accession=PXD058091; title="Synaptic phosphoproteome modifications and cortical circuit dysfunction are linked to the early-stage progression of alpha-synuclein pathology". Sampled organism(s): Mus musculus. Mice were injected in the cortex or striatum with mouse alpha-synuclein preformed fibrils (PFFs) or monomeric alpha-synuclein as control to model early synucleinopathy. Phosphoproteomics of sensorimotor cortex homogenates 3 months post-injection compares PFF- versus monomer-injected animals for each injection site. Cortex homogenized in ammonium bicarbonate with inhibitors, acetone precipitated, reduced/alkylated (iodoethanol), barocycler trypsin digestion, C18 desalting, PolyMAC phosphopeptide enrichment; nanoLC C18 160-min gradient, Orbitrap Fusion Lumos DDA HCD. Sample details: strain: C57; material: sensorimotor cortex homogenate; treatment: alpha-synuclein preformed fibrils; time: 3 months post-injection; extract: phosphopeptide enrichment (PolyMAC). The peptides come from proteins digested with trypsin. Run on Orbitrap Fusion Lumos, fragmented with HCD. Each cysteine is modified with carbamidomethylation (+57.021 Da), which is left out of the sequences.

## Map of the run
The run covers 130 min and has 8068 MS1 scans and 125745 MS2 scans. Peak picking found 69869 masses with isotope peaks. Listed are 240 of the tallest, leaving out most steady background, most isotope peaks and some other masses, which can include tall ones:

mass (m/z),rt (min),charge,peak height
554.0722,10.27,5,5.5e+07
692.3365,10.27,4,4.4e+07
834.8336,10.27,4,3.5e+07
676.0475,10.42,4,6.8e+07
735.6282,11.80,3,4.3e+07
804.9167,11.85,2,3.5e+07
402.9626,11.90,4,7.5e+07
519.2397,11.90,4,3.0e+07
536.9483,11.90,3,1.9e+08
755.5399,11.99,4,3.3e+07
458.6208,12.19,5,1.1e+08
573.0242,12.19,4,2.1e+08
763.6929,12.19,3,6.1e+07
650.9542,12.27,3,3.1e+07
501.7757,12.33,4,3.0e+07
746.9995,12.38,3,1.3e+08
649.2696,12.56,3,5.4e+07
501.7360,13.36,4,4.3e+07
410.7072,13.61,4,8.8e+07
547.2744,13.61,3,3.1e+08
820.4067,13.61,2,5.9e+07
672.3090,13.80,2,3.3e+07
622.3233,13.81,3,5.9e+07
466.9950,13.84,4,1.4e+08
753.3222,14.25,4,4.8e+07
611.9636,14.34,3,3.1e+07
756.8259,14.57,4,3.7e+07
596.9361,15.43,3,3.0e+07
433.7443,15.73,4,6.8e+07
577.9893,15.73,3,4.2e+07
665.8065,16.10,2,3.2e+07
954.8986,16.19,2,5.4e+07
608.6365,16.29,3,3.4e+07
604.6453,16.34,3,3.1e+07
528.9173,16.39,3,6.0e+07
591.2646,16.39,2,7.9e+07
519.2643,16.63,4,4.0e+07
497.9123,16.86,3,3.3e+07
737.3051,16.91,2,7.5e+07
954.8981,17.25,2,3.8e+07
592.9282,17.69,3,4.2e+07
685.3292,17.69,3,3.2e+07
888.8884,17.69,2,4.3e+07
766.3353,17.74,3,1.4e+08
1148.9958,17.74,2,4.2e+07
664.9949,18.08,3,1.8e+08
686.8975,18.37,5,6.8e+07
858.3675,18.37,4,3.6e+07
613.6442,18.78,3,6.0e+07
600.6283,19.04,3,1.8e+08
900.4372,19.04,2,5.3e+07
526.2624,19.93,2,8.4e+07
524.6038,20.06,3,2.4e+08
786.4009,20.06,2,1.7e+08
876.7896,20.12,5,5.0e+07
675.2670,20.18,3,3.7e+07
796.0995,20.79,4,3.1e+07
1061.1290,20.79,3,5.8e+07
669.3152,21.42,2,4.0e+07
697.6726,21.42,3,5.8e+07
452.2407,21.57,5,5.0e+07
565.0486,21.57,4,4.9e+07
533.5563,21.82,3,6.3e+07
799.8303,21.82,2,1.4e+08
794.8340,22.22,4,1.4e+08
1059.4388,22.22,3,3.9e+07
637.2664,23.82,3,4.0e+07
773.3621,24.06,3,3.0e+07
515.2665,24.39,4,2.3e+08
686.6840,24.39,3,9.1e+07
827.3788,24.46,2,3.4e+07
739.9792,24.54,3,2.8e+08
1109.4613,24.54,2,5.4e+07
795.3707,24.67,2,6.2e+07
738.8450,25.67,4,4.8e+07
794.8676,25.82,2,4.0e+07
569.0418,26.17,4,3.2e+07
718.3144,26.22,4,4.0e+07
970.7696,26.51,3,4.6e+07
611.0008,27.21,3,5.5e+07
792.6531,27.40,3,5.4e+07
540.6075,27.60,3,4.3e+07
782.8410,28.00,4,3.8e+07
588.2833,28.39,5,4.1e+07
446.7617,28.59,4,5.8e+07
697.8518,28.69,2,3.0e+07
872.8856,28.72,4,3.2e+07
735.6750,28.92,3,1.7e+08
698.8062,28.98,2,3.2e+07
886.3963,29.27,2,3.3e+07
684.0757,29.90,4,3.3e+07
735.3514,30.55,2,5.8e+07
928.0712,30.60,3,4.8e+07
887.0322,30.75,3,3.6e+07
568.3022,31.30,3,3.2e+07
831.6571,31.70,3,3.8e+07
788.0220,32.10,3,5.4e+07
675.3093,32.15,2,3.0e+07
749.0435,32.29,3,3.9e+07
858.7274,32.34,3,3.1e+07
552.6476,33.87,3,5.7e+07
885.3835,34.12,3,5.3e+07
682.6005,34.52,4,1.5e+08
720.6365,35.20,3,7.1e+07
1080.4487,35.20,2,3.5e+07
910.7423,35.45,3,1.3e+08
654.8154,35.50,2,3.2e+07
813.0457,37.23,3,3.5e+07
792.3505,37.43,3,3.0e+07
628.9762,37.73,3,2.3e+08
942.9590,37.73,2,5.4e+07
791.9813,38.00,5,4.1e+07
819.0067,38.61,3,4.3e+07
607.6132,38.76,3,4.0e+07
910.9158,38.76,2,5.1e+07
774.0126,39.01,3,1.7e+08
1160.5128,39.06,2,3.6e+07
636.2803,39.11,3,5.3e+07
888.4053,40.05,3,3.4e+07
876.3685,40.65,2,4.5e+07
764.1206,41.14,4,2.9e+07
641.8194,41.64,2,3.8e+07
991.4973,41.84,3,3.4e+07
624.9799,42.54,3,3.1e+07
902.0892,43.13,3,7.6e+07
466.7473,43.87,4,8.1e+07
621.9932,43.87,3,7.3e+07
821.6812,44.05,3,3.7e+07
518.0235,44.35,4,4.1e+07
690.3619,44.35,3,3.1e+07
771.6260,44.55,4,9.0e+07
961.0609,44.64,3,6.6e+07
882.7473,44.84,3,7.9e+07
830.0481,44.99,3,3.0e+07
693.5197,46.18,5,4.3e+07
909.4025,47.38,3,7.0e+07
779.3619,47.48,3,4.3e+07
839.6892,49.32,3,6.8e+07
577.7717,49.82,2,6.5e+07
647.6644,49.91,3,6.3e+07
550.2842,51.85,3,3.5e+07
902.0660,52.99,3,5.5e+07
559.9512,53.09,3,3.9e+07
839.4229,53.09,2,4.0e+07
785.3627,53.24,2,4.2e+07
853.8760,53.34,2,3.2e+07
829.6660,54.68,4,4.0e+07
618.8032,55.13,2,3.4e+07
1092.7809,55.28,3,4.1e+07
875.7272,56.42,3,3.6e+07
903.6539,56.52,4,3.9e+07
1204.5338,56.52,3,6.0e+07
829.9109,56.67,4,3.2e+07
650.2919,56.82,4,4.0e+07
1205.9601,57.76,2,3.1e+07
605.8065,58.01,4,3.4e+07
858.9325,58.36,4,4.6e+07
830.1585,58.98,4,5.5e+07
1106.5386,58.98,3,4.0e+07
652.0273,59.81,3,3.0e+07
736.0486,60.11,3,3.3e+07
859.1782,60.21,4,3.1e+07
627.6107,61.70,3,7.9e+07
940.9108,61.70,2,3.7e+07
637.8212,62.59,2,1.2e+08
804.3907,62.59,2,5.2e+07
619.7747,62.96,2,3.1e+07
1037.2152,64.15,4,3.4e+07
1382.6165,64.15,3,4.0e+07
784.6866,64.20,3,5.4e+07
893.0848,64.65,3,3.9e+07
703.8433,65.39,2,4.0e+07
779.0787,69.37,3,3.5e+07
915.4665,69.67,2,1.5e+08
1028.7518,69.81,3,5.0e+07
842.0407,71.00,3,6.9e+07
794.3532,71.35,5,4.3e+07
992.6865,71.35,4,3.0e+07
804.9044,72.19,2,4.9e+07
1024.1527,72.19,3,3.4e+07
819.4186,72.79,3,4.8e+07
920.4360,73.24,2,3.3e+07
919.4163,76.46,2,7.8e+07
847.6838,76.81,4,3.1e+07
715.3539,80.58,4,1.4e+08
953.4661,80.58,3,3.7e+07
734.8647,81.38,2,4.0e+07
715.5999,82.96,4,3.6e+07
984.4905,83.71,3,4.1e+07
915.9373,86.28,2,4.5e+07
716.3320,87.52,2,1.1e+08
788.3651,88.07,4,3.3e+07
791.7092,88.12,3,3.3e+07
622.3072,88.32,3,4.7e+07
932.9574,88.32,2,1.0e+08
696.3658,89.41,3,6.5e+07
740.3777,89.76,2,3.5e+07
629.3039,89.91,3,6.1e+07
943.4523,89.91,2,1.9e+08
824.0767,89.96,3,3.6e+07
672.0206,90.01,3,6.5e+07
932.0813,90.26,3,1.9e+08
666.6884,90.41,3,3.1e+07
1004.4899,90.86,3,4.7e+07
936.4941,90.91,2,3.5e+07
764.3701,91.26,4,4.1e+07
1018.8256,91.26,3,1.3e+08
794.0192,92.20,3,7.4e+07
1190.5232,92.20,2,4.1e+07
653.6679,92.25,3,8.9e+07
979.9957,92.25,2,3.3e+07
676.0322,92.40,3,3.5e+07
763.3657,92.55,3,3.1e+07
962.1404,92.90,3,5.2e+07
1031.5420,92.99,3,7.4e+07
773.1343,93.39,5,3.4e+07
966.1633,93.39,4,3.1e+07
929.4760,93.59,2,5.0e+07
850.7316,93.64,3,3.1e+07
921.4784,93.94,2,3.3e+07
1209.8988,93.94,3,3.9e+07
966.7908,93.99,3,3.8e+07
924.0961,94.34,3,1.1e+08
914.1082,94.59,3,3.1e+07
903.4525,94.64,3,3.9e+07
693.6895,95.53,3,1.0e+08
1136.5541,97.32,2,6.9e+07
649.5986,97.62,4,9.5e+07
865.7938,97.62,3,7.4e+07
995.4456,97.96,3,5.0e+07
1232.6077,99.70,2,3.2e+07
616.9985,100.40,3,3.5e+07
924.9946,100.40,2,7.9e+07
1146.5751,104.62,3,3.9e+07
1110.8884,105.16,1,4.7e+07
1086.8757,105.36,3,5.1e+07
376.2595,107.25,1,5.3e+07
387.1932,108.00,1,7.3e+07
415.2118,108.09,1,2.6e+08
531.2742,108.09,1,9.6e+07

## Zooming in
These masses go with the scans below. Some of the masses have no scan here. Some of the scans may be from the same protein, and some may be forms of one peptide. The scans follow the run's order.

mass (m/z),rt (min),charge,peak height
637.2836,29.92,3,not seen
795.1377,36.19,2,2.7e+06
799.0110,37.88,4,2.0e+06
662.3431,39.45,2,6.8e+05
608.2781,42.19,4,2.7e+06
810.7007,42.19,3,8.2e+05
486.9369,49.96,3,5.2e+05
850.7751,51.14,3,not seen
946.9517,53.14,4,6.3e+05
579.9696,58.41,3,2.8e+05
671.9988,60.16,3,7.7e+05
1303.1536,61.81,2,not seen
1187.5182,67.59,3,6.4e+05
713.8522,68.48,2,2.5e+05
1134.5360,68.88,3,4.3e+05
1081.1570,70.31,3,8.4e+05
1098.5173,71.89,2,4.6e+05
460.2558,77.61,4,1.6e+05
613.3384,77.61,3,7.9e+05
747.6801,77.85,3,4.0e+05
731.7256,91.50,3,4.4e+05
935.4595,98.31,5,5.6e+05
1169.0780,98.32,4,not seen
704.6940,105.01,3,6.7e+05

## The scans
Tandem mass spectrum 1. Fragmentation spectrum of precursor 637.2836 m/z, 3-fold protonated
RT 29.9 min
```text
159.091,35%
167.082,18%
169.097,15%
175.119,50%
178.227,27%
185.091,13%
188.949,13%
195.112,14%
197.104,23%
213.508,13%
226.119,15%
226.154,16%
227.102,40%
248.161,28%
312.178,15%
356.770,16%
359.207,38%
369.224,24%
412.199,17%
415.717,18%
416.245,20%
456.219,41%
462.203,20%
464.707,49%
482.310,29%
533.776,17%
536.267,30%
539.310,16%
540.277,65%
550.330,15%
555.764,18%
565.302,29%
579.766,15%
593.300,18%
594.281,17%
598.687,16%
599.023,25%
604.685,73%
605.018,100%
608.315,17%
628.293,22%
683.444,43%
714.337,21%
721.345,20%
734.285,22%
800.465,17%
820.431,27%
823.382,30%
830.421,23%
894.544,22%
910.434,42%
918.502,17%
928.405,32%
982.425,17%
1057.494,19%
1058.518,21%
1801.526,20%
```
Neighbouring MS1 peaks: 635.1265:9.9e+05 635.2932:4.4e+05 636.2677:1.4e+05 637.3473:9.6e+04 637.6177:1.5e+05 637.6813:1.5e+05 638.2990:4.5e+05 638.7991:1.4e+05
Candidate sequences:
#1 RTES[Phospho]PTTFSWTSHHR [90%]
#2 RT[Phospho]ESPTTFSWTSHHR [10%]
Protein: Junctophilin-3 (Jph3, Q9ET77)
Assigned peaks, assuming the first: W immonium (159.091) | y1 (175.119) | y2 (312.178) | a3 (359.207) | y6 2+ (412.199) | b4-H3PO4 (456.219) | y4 (536.267) | y9 2+ (579.766) | b6-H2O (734.285) | y6 (823.382) | y7 (910.434) | y8 (1057.494)

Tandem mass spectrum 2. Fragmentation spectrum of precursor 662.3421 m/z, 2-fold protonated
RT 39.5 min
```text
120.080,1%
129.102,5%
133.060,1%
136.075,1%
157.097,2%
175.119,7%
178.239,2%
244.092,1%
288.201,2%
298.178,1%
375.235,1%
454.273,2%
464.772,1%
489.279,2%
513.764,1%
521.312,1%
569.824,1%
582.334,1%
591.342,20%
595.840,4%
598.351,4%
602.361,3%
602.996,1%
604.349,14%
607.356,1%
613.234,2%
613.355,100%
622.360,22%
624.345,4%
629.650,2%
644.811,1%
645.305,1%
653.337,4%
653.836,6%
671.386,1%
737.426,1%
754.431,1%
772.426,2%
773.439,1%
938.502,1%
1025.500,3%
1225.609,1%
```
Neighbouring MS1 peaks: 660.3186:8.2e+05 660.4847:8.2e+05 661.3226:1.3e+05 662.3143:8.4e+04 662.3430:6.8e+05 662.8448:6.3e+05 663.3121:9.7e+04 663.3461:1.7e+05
Candidate sequences:
#1 SPLRTS[Phospho]INSLR [80%]
#2 SPLRT[Phospho]SINSLR [15%]
Protein: Junctophilin-3 (Jph3, Q9ET77)
Assigned peaks, assuming the first: a2 (157.097) | y1 (175.119) | y2 (288.201) | b3 (298.178) | y3 (375.235) | b4 (454.273) | y8-H3PO4 2+ (464.772) | y4 (489.279) | y8 2+ (513.764) | y9-H3PO4 2+ (521.312) | y5 (602.361) | precursor-H3PO4 2+ (613.355) | b6-H3PO4 (624.345) | precursor-H2O 2+ (653.337) | precursor-NH3 2+ (653.836) | y6-H3PO4 (671.386) | b7-H3PO4 (737.426) | y7-H3PO4 (772.426) | b9-H3PO4 (938.502)

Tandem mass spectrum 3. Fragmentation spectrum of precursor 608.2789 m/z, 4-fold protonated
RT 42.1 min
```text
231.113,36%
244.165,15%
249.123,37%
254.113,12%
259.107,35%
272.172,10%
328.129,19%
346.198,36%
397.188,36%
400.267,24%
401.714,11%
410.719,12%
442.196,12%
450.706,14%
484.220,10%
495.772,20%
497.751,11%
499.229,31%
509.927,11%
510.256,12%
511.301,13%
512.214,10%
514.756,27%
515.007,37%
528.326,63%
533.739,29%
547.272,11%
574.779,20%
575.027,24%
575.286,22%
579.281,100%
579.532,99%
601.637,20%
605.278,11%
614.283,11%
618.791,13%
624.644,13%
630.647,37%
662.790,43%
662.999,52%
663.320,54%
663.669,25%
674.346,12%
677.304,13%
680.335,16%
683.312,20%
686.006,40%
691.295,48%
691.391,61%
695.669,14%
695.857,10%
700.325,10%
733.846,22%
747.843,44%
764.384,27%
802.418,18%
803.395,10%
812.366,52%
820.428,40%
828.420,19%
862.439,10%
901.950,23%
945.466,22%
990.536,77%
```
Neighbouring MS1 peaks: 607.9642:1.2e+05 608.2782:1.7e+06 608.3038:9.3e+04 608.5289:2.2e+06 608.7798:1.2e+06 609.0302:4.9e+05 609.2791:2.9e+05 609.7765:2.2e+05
Candidate sequences:
#1 EFSPS[Phospho]FQHREN[Deamidated]GLEYQRPK [90%]
Protein: Junctophilin-3 (Jph3, Q9ET77)
Assigned peaks: y2 (244.165) | a2 (249.123) | b2-H2O (259.107) | y5 2+ (346.198) | y3 (400.267) | y6-H2O 2+ (401.714) | y6 2+ (410.719) | y8 2+ (495.772) | y12 3+ (509.927) | y4-NH3 (511.301) | y4 (528.326) | y14 3+ (601.637) | b10-H3PO4 2+ (614.283) | y5 (691.391) | y11 2+ (695.857) | y12 2+ (764.384) | y6-H2O (802.418) | y6 (820.428) | y13 2+ (828.420) | y14 2+ (901.950) | y8 (990.536)

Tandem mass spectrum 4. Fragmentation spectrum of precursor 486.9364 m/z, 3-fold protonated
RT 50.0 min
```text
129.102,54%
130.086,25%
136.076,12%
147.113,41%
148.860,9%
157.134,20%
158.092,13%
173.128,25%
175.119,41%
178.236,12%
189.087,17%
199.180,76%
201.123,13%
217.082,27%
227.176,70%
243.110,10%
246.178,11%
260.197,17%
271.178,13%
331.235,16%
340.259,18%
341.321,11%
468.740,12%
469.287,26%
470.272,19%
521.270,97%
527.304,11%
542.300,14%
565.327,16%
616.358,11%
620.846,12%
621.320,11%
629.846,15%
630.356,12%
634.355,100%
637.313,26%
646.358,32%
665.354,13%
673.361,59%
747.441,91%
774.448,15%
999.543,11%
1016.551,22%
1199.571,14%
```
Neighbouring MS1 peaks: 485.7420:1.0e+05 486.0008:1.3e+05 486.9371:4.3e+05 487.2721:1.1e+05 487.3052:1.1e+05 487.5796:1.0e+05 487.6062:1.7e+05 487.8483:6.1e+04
Candidate sequences:
#1 LSELNQKWEALK [99%]
Protein: Spectrin alpha chain, non-erythrocytic 1 (Sptan1, P16546)
Assigned peaks: y1-H2O (129.102) | y1-NH3 (130.086) | y1 (147.113) | a2 (173.128) | b2 (201.123) | y2 (260.197) | y3 (331.235) | y9 2+ (565.327) | y10-H2O 2+ (620.846) | y10-NH3 2+ (621.320) | y10 2+ (629.846) | y5 (646.358) | y11 2+ (673.361) | y6 (774.448) | b8 (999.543) | y8 (1016.551)

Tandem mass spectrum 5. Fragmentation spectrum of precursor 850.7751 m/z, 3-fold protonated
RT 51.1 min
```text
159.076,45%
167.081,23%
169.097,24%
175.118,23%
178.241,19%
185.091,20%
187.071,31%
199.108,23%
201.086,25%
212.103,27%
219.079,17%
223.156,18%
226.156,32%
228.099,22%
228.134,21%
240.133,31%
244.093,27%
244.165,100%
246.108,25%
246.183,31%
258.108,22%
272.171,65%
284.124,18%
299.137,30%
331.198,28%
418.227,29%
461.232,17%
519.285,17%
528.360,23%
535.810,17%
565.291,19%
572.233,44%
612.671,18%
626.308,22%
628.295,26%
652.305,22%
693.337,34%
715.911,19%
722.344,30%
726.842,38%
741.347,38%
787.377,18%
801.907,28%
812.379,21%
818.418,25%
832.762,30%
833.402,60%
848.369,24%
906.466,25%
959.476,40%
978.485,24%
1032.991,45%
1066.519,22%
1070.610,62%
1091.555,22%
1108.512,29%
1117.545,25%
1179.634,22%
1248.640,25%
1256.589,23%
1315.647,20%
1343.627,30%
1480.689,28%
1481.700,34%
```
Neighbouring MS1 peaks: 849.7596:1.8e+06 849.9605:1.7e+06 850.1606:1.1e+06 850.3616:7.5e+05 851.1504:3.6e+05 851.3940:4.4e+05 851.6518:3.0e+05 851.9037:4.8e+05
Candidate sequences:
#1 ALCAEADRLQQSHPLSASQIQVK [60%]
Protein: Spectrin alpha chain, non-erythrocytic 1 (Sptan1, P16546), if the peptide is right
Assigned peaks: y4 2+ (244.165) | y2 (246.183) | y10 2+ (535.810) | y10 (1070.610) | b11 (1256.589) | b12 (1343.627) | b13 (1480.689) | b13 M+1 (1481.700)

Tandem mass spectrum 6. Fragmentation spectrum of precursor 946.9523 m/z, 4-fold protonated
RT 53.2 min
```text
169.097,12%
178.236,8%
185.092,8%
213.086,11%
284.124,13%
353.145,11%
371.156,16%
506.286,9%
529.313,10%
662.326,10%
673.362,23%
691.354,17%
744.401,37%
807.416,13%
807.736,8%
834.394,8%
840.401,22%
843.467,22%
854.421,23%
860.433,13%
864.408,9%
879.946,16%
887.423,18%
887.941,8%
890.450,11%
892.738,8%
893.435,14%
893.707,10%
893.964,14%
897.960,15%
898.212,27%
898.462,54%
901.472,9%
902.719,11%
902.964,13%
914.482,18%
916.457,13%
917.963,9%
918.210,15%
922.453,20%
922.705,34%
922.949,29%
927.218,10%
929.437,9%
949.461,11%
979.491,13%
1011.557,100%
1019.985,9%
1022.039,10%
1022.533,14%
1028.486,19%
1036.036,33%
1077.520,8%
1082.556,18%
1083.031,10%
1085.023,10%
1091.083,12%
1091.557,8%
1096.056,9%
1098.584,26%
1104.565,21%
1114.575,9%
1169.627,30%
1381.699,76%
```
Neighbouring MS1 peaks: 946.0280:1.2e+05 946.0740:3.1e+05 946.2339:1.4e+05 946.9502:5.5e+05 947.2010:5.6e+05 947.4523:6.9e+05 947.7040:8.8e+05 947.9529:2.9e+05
Candidate sequences:
#1 SPLRT[Phospho]SINSLRS[Phospho]EHTN[Deamidated]GAALHPDASPAVAGSPAVSR [75%]
#2 SPLRT[Phospho]SIN[Deamidated]SLRS[Phospho]EHTNGAALHPDASPAVAGSPAVSR [5%]
Protein: Junctophilin-3 (Jph3, Q9ET77), if the peptide is right
Assigned peaks, assuming the first: b2 (185.092) | int. PDA (284.124) | b6-NH3 2+ (353.145) | int. PDAS (371.156) | y11 2+ (506.286) | y5 (529.313) | y7 (673.362) | y15 2+ (691.354) | y8 (744.401) | y17-H2O 2+ (807.416) | b22 3+ (834.394) | y9 (843.467) | precursor-H3PO4 4+ (922.453) | precursor-H3PO4 4+ M+1 (922.705) | precursor-H3PO4 4+ M+2 (922.949) | b8 (949.461) | y11 (1011.557) | b19-H3PO4 2+ (1028.486) | b20-H3PO4 2+ (1085.023) | y12 (1098.584) | y13 (1169.627) | y15 (1381.699)

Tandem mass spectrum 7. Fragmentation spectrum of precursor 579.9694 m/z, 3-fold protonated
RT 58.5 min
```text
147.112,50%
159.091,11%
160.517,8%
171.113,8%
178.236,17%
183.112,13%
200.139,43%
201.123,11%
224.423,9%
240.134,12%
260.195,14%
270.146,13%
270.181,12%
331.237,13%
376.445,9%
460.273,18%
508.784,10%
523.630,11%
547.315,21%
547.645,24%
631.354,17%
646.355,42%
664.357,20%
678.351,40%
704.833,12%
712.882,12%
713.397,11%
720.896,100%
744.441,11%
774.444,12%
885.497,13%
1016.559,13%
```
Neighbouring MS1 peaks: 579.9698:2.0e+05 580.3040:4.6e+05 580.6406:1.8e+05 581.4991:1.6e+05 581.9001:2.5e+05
Compared with scan 4, the neutral mass is about 279.10 Da heavier. Recurring here: that scan's y1, y2, y3, y5, y6 and y8.
Candidate sequences:
#1 AKLS[Phospho]ELNQKWEALK [99%]
Protein: Spectrin alpha chain, non-erythrocytic 1 (Sptan1, P16546)
Assigned peaks: y1 (147.112) | W immonium (159.091) | b2-NH3 (183.112) | b2 (200.139) | y2 (260.195) | y3 (331.237) | y4 (460.273) | y8 2+ (508.784) | precursor-H3PO4 3+ (547.315) | precursor-H3PO4 3+ M+1 (547.645) | y5 (646.355) | y11-H3PO4 2+ (664.357) | y11-NH3 2+ (704.833) | y12-H3PO4 2+ (720.896) | y6 (774.444) | y7-NH3 (885.497) | y8 (1016.559)

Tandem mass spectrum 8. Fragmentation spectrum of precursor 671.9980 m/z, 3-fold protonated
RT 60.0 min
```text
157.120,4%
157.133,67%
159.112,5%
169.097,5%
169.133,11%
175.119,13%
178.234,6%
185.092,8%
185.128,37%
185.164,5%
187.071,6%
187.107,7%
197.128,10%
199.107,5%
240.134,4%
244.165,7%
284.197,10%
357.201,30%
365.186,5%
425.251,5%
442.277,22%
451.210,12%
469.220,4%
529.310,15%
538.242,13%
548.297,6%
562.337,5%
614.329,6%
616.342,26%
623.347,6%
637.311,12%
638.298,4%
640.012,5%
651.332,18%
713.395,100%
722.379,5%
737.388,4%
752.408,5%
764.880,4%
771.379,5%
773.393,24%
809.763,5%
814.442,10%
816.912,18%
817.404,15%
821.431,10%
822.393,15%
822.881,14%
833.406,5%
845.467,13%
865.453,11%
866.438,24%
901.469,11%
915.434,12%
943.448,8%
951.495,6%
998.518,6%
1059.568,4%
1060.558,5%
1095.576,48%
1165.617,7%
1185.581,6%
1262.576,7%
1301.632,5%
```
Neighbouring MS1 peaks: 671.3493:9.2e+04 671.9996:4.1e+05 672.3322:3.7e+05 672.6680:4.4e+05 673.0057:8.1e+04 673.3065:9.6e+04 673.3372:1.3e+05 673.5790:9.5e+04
Candidate sequences:
#1 AIVSPFHS[Phospho]PPSTPSSPGIR [99%]
Protein: CapZ-interacting protein (Rcsd1, Q3UZA1)
Assigned peaks: a2 (157.133) | int. VS-CO (159.112) | int. VS-H2O (169.097) | y1 (175.119) | int. SP (185.092) | b2 (185.128) | int. VS (187.107) | int. TP (199.107) | b3 (284.197) | y7 2+ (357.201) | y4-NH3 (425.251) | y4 (442.277) | int. SPFH (469.220) | y5 (529.310) | y11 2+ (548.297) | y6 (616.342) | y13-H3PO4 2+ (651.332) | y7 (713.395) | b7 (752.408) | y15-H3PO4 2+ (773.393) | y8 (814.442) | y16-H3PO4 2+ (816.912) | b8-H3PO4 (821.431) | y17-H3PO4 2+ (866.438) | y9 (901.469) | y17 2+ (915.434) | y10 (998.518) | y11 (1095.576) | y12 (1262.576)

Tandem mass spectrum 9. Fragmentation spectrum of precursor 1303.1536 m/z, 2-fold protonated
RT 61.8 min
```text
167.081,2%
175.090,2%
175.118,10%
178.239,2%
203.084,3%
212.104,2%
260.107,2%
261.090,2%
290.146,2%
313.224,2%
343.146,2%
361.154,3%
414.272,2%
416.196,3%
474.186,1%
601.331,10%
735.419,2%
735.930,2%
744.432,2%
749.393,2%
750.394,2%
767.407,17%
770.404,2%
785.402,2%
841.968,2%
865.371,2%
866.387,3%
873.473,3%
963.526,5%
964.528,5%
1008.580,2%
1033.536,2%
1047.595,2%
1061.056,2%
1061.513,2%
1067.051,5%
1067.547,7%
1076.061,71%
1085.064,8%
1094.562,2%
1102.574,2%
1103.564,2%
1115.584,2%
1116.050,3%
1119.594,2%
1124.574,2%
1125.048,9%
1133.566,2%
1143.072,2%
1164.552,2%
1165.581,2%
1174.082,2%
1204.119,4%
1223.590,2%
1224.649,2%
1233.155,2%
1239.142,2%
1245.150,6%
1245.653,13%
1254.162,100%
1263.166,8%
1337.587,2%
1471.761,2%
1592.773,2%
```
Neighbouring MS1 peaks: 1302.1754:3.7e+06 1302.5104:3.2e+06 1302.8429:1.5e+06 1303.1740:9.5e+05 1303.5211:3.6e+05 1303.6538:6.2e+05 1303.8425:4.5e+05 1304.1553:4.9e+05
Candidate sequences:
#1 KLDPAQS[Phospho]ASRENLLEEQGSIALR [45%]
#2 KLDPAQSAS[Phospho]RENLLEEQGSIALR [45%]
Protein: Spectrin alpha chain, non-erythrocytic 1 (Sptan1, P16546)
Assigned peaks, assuming the first: y1 (175.118) | y7 (744.432) | y8 (873.473) | y20-H3PO4 2+ (1076.061) | y10 (1115.584) | y20-H2O 2+ (1116.050) | y20 2+ (1125.048) | y21-H3PO4 2+ (1133.566) | b11-H3PO4 (1165.581) | precursor-H3PO4 2+ (1254.162) | y13 (1471.761)

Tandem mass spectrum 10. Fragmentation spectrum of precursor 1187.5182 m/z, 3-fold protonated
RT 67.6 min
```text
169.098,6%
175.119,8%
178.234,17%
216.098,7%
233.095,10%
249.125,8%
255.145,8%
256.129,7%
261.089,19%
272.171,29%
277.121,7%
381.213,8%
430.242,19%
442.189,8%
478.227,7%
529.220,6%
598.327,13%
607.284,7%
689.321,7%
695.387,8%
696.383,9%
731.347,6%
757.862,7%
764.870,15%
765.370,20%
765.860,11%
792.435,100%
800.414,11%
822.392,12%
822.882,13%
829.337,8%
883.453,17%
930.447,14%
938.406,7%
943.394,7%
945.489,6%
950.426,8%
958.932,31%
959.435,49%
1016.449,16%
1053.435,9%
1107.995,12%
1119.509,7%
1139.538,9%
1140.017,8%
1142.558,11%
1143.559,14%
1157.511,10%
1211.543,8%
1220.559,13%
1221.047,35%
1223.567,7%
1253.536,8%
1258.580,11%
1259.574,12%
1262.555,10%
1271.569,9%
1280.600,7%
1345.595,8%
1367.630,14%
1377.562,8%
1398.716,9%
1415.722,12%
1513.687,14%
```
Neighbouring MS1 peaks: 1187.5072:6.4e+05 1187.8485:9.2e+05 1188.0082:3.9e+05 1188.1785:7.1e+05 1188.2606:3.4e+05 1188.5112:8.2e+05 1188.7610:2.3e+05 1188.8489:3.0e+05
Candidate sequences:
#1 KGTTPSDLT[Phospho]PDDS[Phospho]PLQSFPASPTST[Phospho]PPPAPASR [45%]
#2 KGTTPSDLT[Phospho]PDDS[Phospho]PLQSFPASPTS[Phospho]TPPPAPASR [20%]
#3 KGTTPSDLT[Phospho]PDDS[Phospho]PLQSFPASPT[Phospho]STPPPAPASR [15%]
Protein: Junctophilin-3 (Jph3, Q9ET77), if the peptide is right
Assigned peaks, assuming the first: b2-NH3 (169.098) | y1 (175.119) | int. PAS (256.129) | y4 (430.242) | y9-H2O 2+ (478.227) | y6 (598.327) | y7 (695.387) | y8 (792.435) | b8 (800.414) | y16-NH3 2+ (822.392) | b9-H3PO4 (883.453) | y12 (1258.580) | y12 M+1 (1259.574) | y13 (1345.595) | b13-H3PO4 (1377.562) | y15-H3PO4 (1415.722) | y15 (1513.687)

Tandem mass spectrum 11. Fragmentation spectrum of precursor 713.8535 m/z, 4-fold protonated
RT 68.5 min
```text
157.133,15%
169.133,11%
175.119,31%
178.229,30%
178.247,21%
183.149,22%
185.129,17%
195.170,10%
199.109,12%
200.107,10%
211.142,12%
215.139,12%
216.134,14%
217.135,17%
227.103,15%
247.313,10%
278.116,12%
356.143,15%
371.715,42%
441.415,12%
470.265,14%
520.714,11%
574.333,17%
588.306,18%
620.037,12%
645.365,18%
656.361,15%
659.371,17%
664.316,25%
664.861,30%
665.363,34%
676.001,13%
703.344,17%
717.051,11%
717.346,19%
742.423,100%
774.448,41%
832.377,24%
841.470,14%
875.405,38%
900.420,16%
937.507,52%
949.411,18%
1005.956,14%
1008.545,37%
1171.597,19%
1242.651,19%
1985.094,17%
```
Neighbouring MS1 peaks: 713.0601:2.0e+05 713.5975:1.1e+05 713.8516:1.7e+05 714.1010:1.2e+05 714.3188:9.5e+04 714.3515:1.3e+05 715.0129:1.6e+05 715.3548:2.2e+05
Candidate sequences:
#1 SKS[Phospho]MTAELEELDKPEEIVPASKPSR isolated at M+1 [50%]
#2 SKSMT[Phospho]AELEELDKPEEIVPASKPSR isolated at M+1 [35%]
Protein: SH3 and multiple ankyrin repeat domains 2 (Shank2, D3Z5K8)
Assigned peaks, assuming the first: y1 (175.119) | b2-NH3 (199.109) | b2 (216.134) | int. PEE (356.143) | y7 2+ (371.715) | y5 (574.333) | y6 (645.365) | y7 (742.423) | b16-H3PO4 2+ (900.420) | b16 2+ (949.411) | b17 2+ (1005.956)

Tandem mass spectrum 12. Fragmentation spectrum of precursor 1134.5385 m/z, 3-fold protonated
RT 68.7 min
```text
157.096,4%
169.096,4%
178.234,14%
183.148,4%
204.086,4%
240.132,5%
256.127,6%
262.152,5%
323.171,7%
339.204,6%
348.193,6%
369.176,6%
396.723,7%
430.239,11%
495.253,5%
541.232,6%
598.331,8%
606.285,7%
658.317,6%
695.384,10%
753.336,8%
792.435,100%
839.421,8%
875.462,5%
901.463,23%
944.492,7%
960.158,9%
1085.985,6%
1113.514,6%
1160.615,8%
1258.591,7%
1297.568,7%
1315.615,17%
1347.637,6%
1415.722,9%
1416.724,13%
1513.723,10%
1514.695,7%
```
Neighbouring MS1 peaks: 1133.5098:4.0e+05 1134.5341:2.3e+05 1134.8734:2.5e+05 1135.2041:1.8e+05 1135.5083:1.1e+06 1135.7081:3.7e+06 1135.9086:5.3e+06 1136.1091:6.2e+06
Candidate sequences:
#1 KGTTPSDLTPDDSPLQSFPASPTST[Phospho]PPPAPASR isolated at M+1 [60%]
#2 KGTTPSDLTPDDSPLQSFPASPTS[Phospho]TPPPAPASR isolated at M+1 [15%]
#3 KGTTPSDLTPDDSPLQSFPASPT[Phospho]STPPPAPASR isolated at M+1 [10%]
Protein: Junctophilin-3 (Jph3, Q9ET77)
Assigned peaks, assuming the first: b2-NH3 (169.096) | int. PAS (256.127) | y2 (262.152) | int. PLQ (339.204) | y7 2+ (348.193) | y8 2+ (396.723) | y4 (430.239) | y6 (598.331) | b12-NH3 2+ (606.285) | b13 2+ (658.317) | y7 (695.384) | y8 (792.435) | y9-H3PO4 (875.462) | b9 (901.463) | y12-H3PO4 (1160.615) | y12 (1258.591) | b13-H2O (1297.568) | b13 (1315.615) | y15-H3PO4 (1415.722) | y15-H3PO4 M+1 (1416.724) | y15 (1513.723)

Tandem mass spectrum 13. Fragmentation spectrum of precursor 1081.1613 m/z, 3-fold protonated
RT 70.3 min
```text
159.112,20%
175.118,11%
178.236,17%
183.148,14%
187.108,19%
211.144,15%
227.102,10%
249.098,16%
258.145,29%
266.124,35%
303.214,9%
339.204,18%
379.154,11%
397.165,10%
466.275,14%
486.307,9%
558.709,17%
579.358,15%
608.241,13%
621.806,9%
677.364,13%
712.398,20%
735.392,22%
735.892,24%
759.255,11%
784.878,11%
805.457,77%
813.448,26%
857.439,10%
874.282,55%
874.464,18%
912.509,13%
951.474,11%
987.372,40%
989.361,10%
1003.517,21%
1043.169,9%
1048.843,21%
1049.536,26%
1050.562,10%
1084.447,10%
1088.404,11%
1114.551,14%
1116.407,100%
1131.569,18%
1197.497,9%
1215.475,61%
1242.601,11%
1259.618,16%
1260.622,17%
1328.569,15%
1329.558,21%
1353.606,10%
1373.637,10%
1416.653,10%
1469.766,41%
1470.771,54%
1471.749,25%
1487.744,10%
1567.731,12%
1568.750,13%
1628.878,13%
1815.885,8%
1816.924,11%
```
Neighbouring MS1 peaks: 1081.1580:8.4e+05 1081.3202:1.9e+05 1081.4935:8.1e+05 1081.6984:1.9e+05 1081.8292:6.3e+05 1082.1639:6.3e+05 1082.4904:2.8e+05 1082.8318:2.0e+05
Candidate sequences:
#1 HQMSCDDIEVLSTGTPLQQES[Phospho]PELYRK [99%]
Protein: Junctophilin-3 (Jph3, Q9ET77)
Assigned peaks: int. PL-CO (183.148) | int. PL (211.144) | int. PE (227.102) | b2-NH3 (249.098) | b2 (266.124) | y2 (303.214) | int. PLQ (339.204) | b3-H2O (379.154) | b3 (397.165) | y3 (466.275) | b9 2+ (558.709) | y4 (579.358) | b10 2+ (608.241) | y12-H3PO4 2+ (735.392) | y12-H3PO4 2+ M+1 (735.892) | b6 (759.255) | y6 (805.457) | b7 (874.282) | b8 (987.372) | y8-H3PO4 (1003.517) | b9 (1116.407) | y9-H3PO4 (1131.569) | b10 (1215.475) | b11 (1328.569) | y12-H3PO4 (1469.766) | y12-H3PO4 M+1 (1470.771)

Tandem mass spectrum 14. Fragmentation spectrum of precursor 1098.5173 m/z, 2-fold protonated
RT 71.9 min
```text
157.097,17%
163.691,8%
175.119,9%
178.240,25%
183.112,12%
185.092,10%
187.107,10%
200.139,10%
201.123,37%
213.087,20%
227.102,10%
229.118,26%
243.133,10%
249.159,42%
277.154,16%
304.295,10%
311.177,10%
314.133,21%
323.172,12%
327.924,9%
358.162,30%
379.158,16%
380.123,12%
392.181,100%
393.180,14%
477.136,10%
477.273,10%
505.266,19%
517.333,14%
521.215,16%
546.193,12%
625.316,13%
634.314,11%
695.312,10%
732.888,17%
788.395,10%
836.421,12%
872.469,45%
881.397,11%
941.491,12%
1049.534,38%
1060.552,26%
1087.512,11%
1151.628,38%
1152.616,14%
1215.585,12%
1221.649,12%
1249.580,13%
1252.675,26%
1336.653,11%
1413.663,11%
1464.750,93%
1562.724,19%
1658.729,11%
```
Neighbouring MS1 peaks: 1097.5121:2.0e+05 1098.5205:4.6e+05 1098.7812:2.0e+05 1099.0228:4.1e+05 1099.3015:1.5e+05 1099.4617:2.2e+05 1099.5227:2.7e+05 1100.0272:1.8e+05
Candidate sequences:
#1 YIDLEPDTPLS[Phospho]PEELKEK [90%]
Protein: Pleckstrin homology domain-containing family A member 6 (Plekha6, Q7TQG1)
Assigned peaks: int. PD-CO (185.092) | int. ID-CO (201.123) | int. PD (213.087) | int. EP (227.102) | int. ID (229.118) | int. LE (243.133) | a2 (249.159) | b2 (277.154) | int. PDT (314.133) | int. DLE (358.162) | b3 (392.181) | a4 (477.273) | b4 (505.266) | y4 (517.333) | y10 2+ (625.316) | b5 (634.314) | y13-H3PO4 2+ (732.888) | y7 (872.469) | y8-H3PO4 (941.491) | precursor-H3PO4 2+ (1049.534) | y10-H3PO4 (1151.628) | y11-H3PO4 (1252.675) | y13-H3PO4 (1464.750) | y13 (1562.724)

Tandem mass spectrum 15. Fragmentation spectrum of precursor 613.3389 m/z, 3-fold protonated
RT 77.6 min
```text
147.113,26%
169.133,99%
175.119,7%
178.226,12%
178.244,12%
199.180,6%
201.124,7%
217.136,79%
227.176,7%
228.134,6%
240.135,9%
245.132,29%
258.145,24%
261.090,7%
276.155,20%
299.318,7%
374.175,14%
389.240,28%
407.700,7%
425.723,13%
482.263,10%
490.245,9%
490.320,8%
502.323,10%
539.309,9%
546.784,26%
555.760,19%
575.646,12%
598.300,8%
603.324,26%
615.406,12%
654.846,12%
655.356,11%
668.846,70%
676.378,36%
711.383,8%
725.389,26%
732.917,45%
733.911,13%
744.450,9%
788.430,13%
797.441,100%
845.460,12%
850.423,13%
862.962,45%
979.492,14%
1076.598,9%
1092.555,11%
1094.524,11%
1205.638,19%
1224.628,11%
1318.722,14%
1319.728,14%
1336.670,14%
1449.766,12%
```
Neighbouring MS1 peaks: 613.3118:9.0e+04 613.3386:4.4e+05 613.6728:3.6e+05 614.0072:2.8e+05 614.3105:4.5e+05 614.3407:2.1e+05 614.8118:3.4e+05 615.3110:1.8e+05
Candidate sequences:
#1 LMELHRQWELLLEK [99%]
Protein: Spectrin alpha chain, non-erythrocytic 1 (Sptan1, P16546)
Assigned peaks: y1 (147.113) | int. LL-CO (199.180) | a2 (217.136) | int. LL (227.176) | b2 (245.132) | y2-H2O (258.145) | int. ME (261.090) | y2 (276.155) | b3 (374.175) | y3 (389.240) | y4 (502.323) | y13 3+ (575.646) | y5 (615.406) | b10 2+ (668.846) | y10 2+ (676.378) | b11 2+ (725.389) | y11 2+ (732.917) | y6 (744.450) | y12-H2O 2+ (788.430) | y12 2+ (797.441) | y13 2+ (862.962) | b11 (1449.766)

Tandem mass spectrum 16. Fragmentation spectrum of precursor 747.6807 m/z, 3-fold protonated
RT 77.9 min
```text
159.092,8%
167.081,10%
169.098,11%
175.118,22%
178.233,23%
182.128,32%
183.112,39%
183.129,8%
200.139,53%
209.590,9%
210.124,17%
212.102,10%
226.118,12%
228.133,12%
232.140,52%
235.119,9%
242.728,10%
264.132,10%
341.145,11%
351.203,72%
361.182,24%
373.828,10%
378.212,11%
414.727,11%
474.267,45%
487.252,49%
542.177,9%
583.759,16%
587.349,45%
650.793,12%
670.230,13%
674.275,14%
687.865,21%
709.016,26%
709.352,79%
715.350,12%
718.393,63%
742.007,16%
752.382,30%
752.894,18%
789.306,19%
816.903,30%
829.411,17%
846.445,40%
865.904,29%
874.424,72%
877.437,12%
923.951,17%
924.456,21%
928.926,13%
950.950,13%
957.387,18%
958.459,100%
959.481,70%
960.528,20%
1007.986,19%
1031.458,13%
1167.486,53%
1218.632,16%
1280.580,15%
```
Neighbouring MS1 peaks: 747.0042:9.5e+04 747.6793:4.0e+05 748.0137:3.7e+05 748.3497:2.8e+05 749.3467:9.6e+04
Candidate sequences:
#1 QVS[Phospho]VDEERSGDIQMLLEGR [99%]
Protein: Junctophilin-3 (Jph3, Q9ET77)
Assigned peaks: y1 (175.118) | a2 (200.139) | b2-H2O (210.124) | b2 (228.133) | y2 (232.140) | y3 (361.182) | y7-H2O 2+ (414.727) | y4 (474.267) | y5 (587.349) | y12 2+ (687.865) | y6 (718.393) | precursor-NH3 3+ (742.007) | y13 2+ (752.382) | y14 2+ (816.903) | y7-NH3 (829.411) | y7 (846.445) | y15-NH3 2+ (865.904) | y15 2+ (874.424) | y16 2+ (923.951) | y16 2+ M+1 (924.456) | y17-H3PO4 2+ (958.459) | y18-H3PO4 2+ (1007.986) | b10 (1167.486) | y11 (1218.632)

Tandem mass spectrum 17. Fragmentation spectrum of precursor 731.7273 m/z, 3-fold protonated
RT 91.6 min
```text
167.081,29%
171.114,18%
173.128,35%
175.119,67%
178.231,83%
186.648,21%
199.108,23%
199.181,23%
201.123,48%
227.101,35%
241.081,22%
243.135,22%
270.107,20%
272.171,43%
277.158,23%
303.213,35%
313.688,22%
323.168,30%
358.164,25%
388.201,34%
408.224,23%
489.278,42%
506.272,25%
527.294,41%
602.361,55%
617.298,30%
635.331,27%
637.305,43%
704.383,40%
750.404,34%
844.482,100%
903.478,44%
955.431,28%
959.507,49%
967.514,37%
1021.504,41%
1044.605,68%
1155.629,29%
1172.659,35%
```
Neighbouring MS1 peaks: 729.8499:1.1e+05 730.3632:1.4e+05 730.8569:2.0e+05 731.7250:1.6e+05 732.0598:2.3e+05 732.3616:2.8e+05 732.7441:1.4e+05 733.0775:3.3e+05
Candidate sequences:
#1 MKQVEELYQSLLELGEKR [99%]
Protein: Spectrin alpha chain, non-erythrocytic 1 (Sptan1, P16546)
Assigned peaks: int. LG (171.114) | int. SL-CO (173.128) | y1 (175.119) | int. SL (201.123) | int. EL (243.135) | y2 (303.213) | b3 (388.201) | y4 (489.278) | y5 (602.361) | y7 (844.482) | y15 2+ (903.478) | y16 2+ (967.514) | b8 (1021.504) | y9 (1044.605) | y10-NH3 (1155.629) | y10 (1172.659)

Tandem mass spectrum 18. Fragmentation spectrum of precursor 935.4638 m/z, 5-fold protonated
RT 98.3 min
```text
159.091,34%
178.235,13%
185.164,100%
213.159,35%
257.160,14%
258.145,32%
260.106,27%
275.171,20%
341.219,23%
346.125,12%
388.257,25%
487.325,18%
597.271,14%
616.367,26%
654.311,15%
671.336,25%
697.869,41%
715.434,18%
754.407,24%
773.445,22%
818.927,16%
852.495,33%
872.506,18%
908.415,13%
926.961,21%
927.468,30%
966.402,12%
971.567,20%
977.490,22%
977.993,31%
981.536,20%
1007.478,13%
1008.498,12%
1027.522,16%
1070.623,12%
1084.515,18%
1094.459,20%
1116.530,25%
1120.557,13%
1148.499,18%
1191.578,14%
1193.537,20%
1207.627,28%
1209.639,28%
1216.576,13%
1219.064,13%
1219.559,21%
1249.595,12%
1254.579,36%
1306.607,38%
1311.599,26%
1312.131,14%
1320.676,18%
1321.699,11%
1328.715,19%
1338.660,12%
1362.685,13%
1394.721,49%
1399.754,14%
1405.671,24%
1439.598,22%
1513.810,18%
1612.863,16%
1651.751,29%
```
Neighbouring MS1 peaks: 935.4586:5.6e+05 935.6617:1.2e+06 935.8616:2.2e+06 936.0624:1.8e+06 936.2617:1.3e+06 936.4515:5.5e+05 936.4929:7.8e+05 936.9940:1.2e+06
Candidate sequences:
#1 LVQYLRECEDVMDWINDKEAIVTSEELGQDLEHVEVLQK [99%]
Protein: Spectrin alpha chain, non-erythrocytic 1 (Sptan1, P16546)
Assigned peaks: W immonium (159.091) | a2 (185.164) | b2 (213.159) | y2-H2O (257.160) | y2-NH3 (258.145) | y2 (275.171) | b3 (341.219) | int. SEE (346.125) | y3 (388.257) | y4 (487.325) | y5 (616.367) | y12 2+ (697.869) | y6 (715.434) | y13 2+ (754.407) | y14 2+ (818.927) | y7 (852.495) | y16 2+ (926.961) | y16 2+ M+1 (927.468) | y17 2+ (977.490) | y17 2+ M+1 (977.993) | y8 (981.536) | b9 (1191.578) | y10 (1209.639) | b19 2+ (1219.064) | b19 2+ M+1 (1219.559) | b20 2+ (1254.579) | b10 (1306.607) | y11-NH3 (1320.676) | y12 (1394.721) | b11 (1405.671) | b13 (1651.751)

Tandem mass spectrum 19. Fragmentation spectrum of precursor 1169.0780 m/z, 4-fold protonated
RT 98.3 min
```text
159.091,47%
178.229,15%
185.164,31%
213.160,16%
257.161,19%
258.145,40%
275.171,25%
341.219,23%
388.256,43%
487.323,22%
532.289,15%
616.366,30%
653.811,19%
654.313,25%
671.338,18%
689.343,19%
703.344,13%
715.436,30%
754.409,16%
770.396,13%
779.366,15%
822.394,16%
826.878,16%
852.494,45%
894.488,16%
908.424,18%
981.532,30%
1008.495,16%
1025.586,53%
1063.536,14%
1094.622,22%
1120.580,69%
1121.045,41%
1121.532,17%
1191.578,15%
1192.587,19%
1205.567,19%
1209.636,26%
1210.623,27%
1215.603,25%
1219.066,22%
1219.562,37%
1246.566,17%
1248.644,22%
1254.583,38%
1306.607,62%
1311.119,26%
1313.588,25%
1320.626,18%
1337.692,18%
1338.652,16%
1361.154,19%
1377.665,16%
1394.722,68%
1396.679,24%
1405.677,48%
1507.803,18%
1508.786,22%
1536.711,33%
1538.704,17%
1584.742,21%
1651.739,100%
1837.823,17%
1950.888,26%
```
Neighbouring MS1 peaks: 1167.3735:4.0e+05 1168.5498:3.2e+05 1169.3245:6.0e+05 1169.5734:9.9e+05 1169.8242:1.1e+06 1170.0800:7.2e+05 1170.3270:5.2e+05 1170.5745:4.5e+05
Same neutral mass as scan 18, in a different charge state and at about the same time. Shared peaks include that scan's y4, y5, y6, y7, y8, y10, y12 and y13 2+.
Candidate sequences:
#1 LVQYLRECEDVMDWINDKEAIVTSEELGQDLEHVEVLQK [99%]
Protein: Spectrin alpha chain, non-erythrocytic 1 (Sptan1, P16546)
Assigned peaks: W immonium (159.091) | a2 (185.164) | b2 (213.160) | y2-H2O (257.161) | y2-NH3 (258.145) | y2 (275.171) | b3 (341.219) | y3 (388.256) | y4 (487.323) | y5 (616.366) | b10 2+ (653.811) | b10 2+ M+1 (654.313) | y12-NH3 2+ (689.343) | b11 2+ (703.344) | y6 (715.436) | y13 2+ (754.409) | y7 (852.494) | y8 (981.532) | y9 (1094.622) | b9 (1191.578) | b9 M+1 (1192.587) | y10 (1209.636) | b19 2+ (1219.066) | b19 2+ M+1 (1219.562) | b20 2+ (1254.583) | b10 (1306.607) | b21 2+ (1311.119) | y11 (1337.692) | y12 (1394.722) | b11 (1405.677) | y13 (1507.803) | b12 (1536.711) | b13 (1651.739) | b14 (1837.823) | b15 (1950.888)

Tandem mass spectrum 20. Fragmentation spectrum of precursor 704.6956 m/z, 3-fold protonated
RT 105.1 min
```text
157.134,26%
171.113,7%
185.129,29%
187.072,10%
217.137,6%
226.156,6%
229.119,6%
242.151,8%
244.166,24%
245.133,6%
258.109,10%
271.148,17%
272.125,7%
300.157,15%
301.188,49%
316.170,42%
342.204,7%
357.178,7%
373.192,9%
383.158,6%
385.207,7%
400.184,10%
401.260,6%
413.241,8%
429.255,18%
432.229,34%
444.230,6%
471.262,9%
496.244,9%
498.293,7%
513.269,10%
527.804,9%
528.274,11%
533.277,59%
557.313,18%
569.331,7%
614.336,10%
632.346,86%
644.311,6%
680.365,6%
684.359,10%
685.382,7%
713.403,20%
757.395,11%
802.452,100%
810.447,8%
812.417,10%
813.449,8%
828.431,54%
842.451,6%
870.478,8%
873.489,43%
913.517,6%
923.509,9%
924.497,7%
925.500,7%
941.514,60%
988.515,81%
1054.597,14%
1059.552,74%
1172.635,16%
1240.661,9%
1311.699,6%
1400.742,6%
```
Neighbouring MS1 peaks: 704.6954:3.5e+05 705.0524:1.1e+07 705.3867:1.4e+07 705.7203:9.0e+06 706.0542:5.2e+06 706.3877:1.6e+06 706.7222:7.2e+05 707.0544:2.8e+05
Candidate sequences:
#1 EGLEGLVLKDVKGTY[Phospho]EPGK [80%]
#2 EGLEGLVLKDVKGT[Phospho]YEPGK [10%]
Protein: DNA ligase 3 (Lig3, P97386)
Assigned peaks, assuming the first: b2 (187.072) | b3 (300.157) | y3 (301.188) | b10 2+ (527.804) | b7-H2O (680.365) | y13 2+ (757.395) | y15 2+ (842.451) | b10 (1054.597)

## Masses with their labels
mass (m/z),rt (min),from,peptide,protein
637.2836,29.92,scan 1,RTES[Phospho]PTTFSWTSHHR (site uncertain),Jph3
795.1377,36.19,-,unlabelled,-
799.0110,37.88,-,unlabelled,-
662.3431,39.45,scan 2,SPLRTS[Phospho]INSLR (site uncertain),Jph3
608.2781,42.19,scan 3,EFSPS[Phospho]FQHREN[Deamidated]GLEYQRPK,Jph3
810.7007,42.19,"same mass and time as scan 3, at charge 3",EFSPS[Phospho]FQHREN[Deamidated]GLEYQRPK,Jph3
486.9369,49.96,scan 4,LSELNQKWEALK,Sptan1
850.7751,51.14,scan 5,ALCAEADRLQQSHPLSASQIQVK (uncertain),"Sptan1, if the peptide is right"
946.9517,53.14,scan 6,SPLRT[Phospho]SINSLRS[Phospho]EHTN[Deamidated]GAALHPDASPAVAGSPAVSR (uncertain),"Jph3, if the peptide is right"
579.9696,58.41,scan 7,AKLS[Phospho]ELNQKWEALK,Sptan1
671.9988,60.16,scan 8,AIVSPFHS[Phospho]PPSTPSSPGIR,Rcsd1
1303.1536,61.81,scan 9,KLDPAQS[Phospho]ASRENLLEEQGSIALR (site uncertain),Sptan1
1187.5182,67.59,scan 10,KGTTPSDLT[Phospho]PDDS[Phospho]PLQSFPASPTST[Phospho]PPPAPASR (only a guess),"Jph3, if the peptide is right"
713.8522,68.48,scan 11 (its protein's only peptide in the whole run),SKS[Phospho]MTAELEELDKPEEIVPASKPSR isolated at M+1 (site uncertain),Shank2 (rests on one peptide)
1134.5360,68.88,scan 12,KGTTPSDLTPDDSPLQSFPASPTST[Phospho]PPPAPASR isolated at M+1 (site uncertain),Jph3
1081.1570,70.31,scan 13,HQMSCDDIEVLSTGTPLQQES[Phospho]PELYRK,Jph3
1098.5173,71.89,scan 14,YIDLEPDTPLS[Phospho]PEELKEK,Plekha6
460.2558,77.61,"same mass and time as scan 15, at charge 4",LMELHRQWELLLEK,Sptan1
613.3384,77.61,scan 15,LMELHRQWELLLEK,Sptan1
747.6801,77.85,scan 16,QVS[Phospho]VDEERSGDIQMLLEGR,Jph3
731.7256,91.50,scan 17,MKQVEELYQSLLELGEKR,Sptan1
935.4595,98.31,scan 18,LVQYLRECEDVMDWINDKEAIVTSEELGQDLEHVEVLQK,Sptan1
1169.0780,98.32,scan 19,LVQYLRECEDVMDWINDKEAIVTSEELGQDLEHVEVLQK,Sptan1
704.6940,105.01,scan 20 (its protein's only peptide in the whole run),EGLEGLVLKDVKGTY[Phospho]EPGK (site uncertain),Lig3 (rests on one peptide)

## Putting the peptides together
- Scans 1, 2, 3, 12, 13 and 16: 6 peptides of Junctophilin-3 (Jph3, Q9ET77). These scans cover residues 158-168, 418-495, 504-522 and 575-589 of its 744 residues. Scans 6 and 10 may belong here too.
- Scans 4, 7, 9, 15, 17, 18 and 19: 6 peptides of Spectrin alpha chain, non-erythrocytic 1 (Sptan1, P16546). These scans cover residues 124-137, 151-189, 863-876, 1023-1045 and 1066-1083 of its 2472 residues. Scan 5 may belong here too.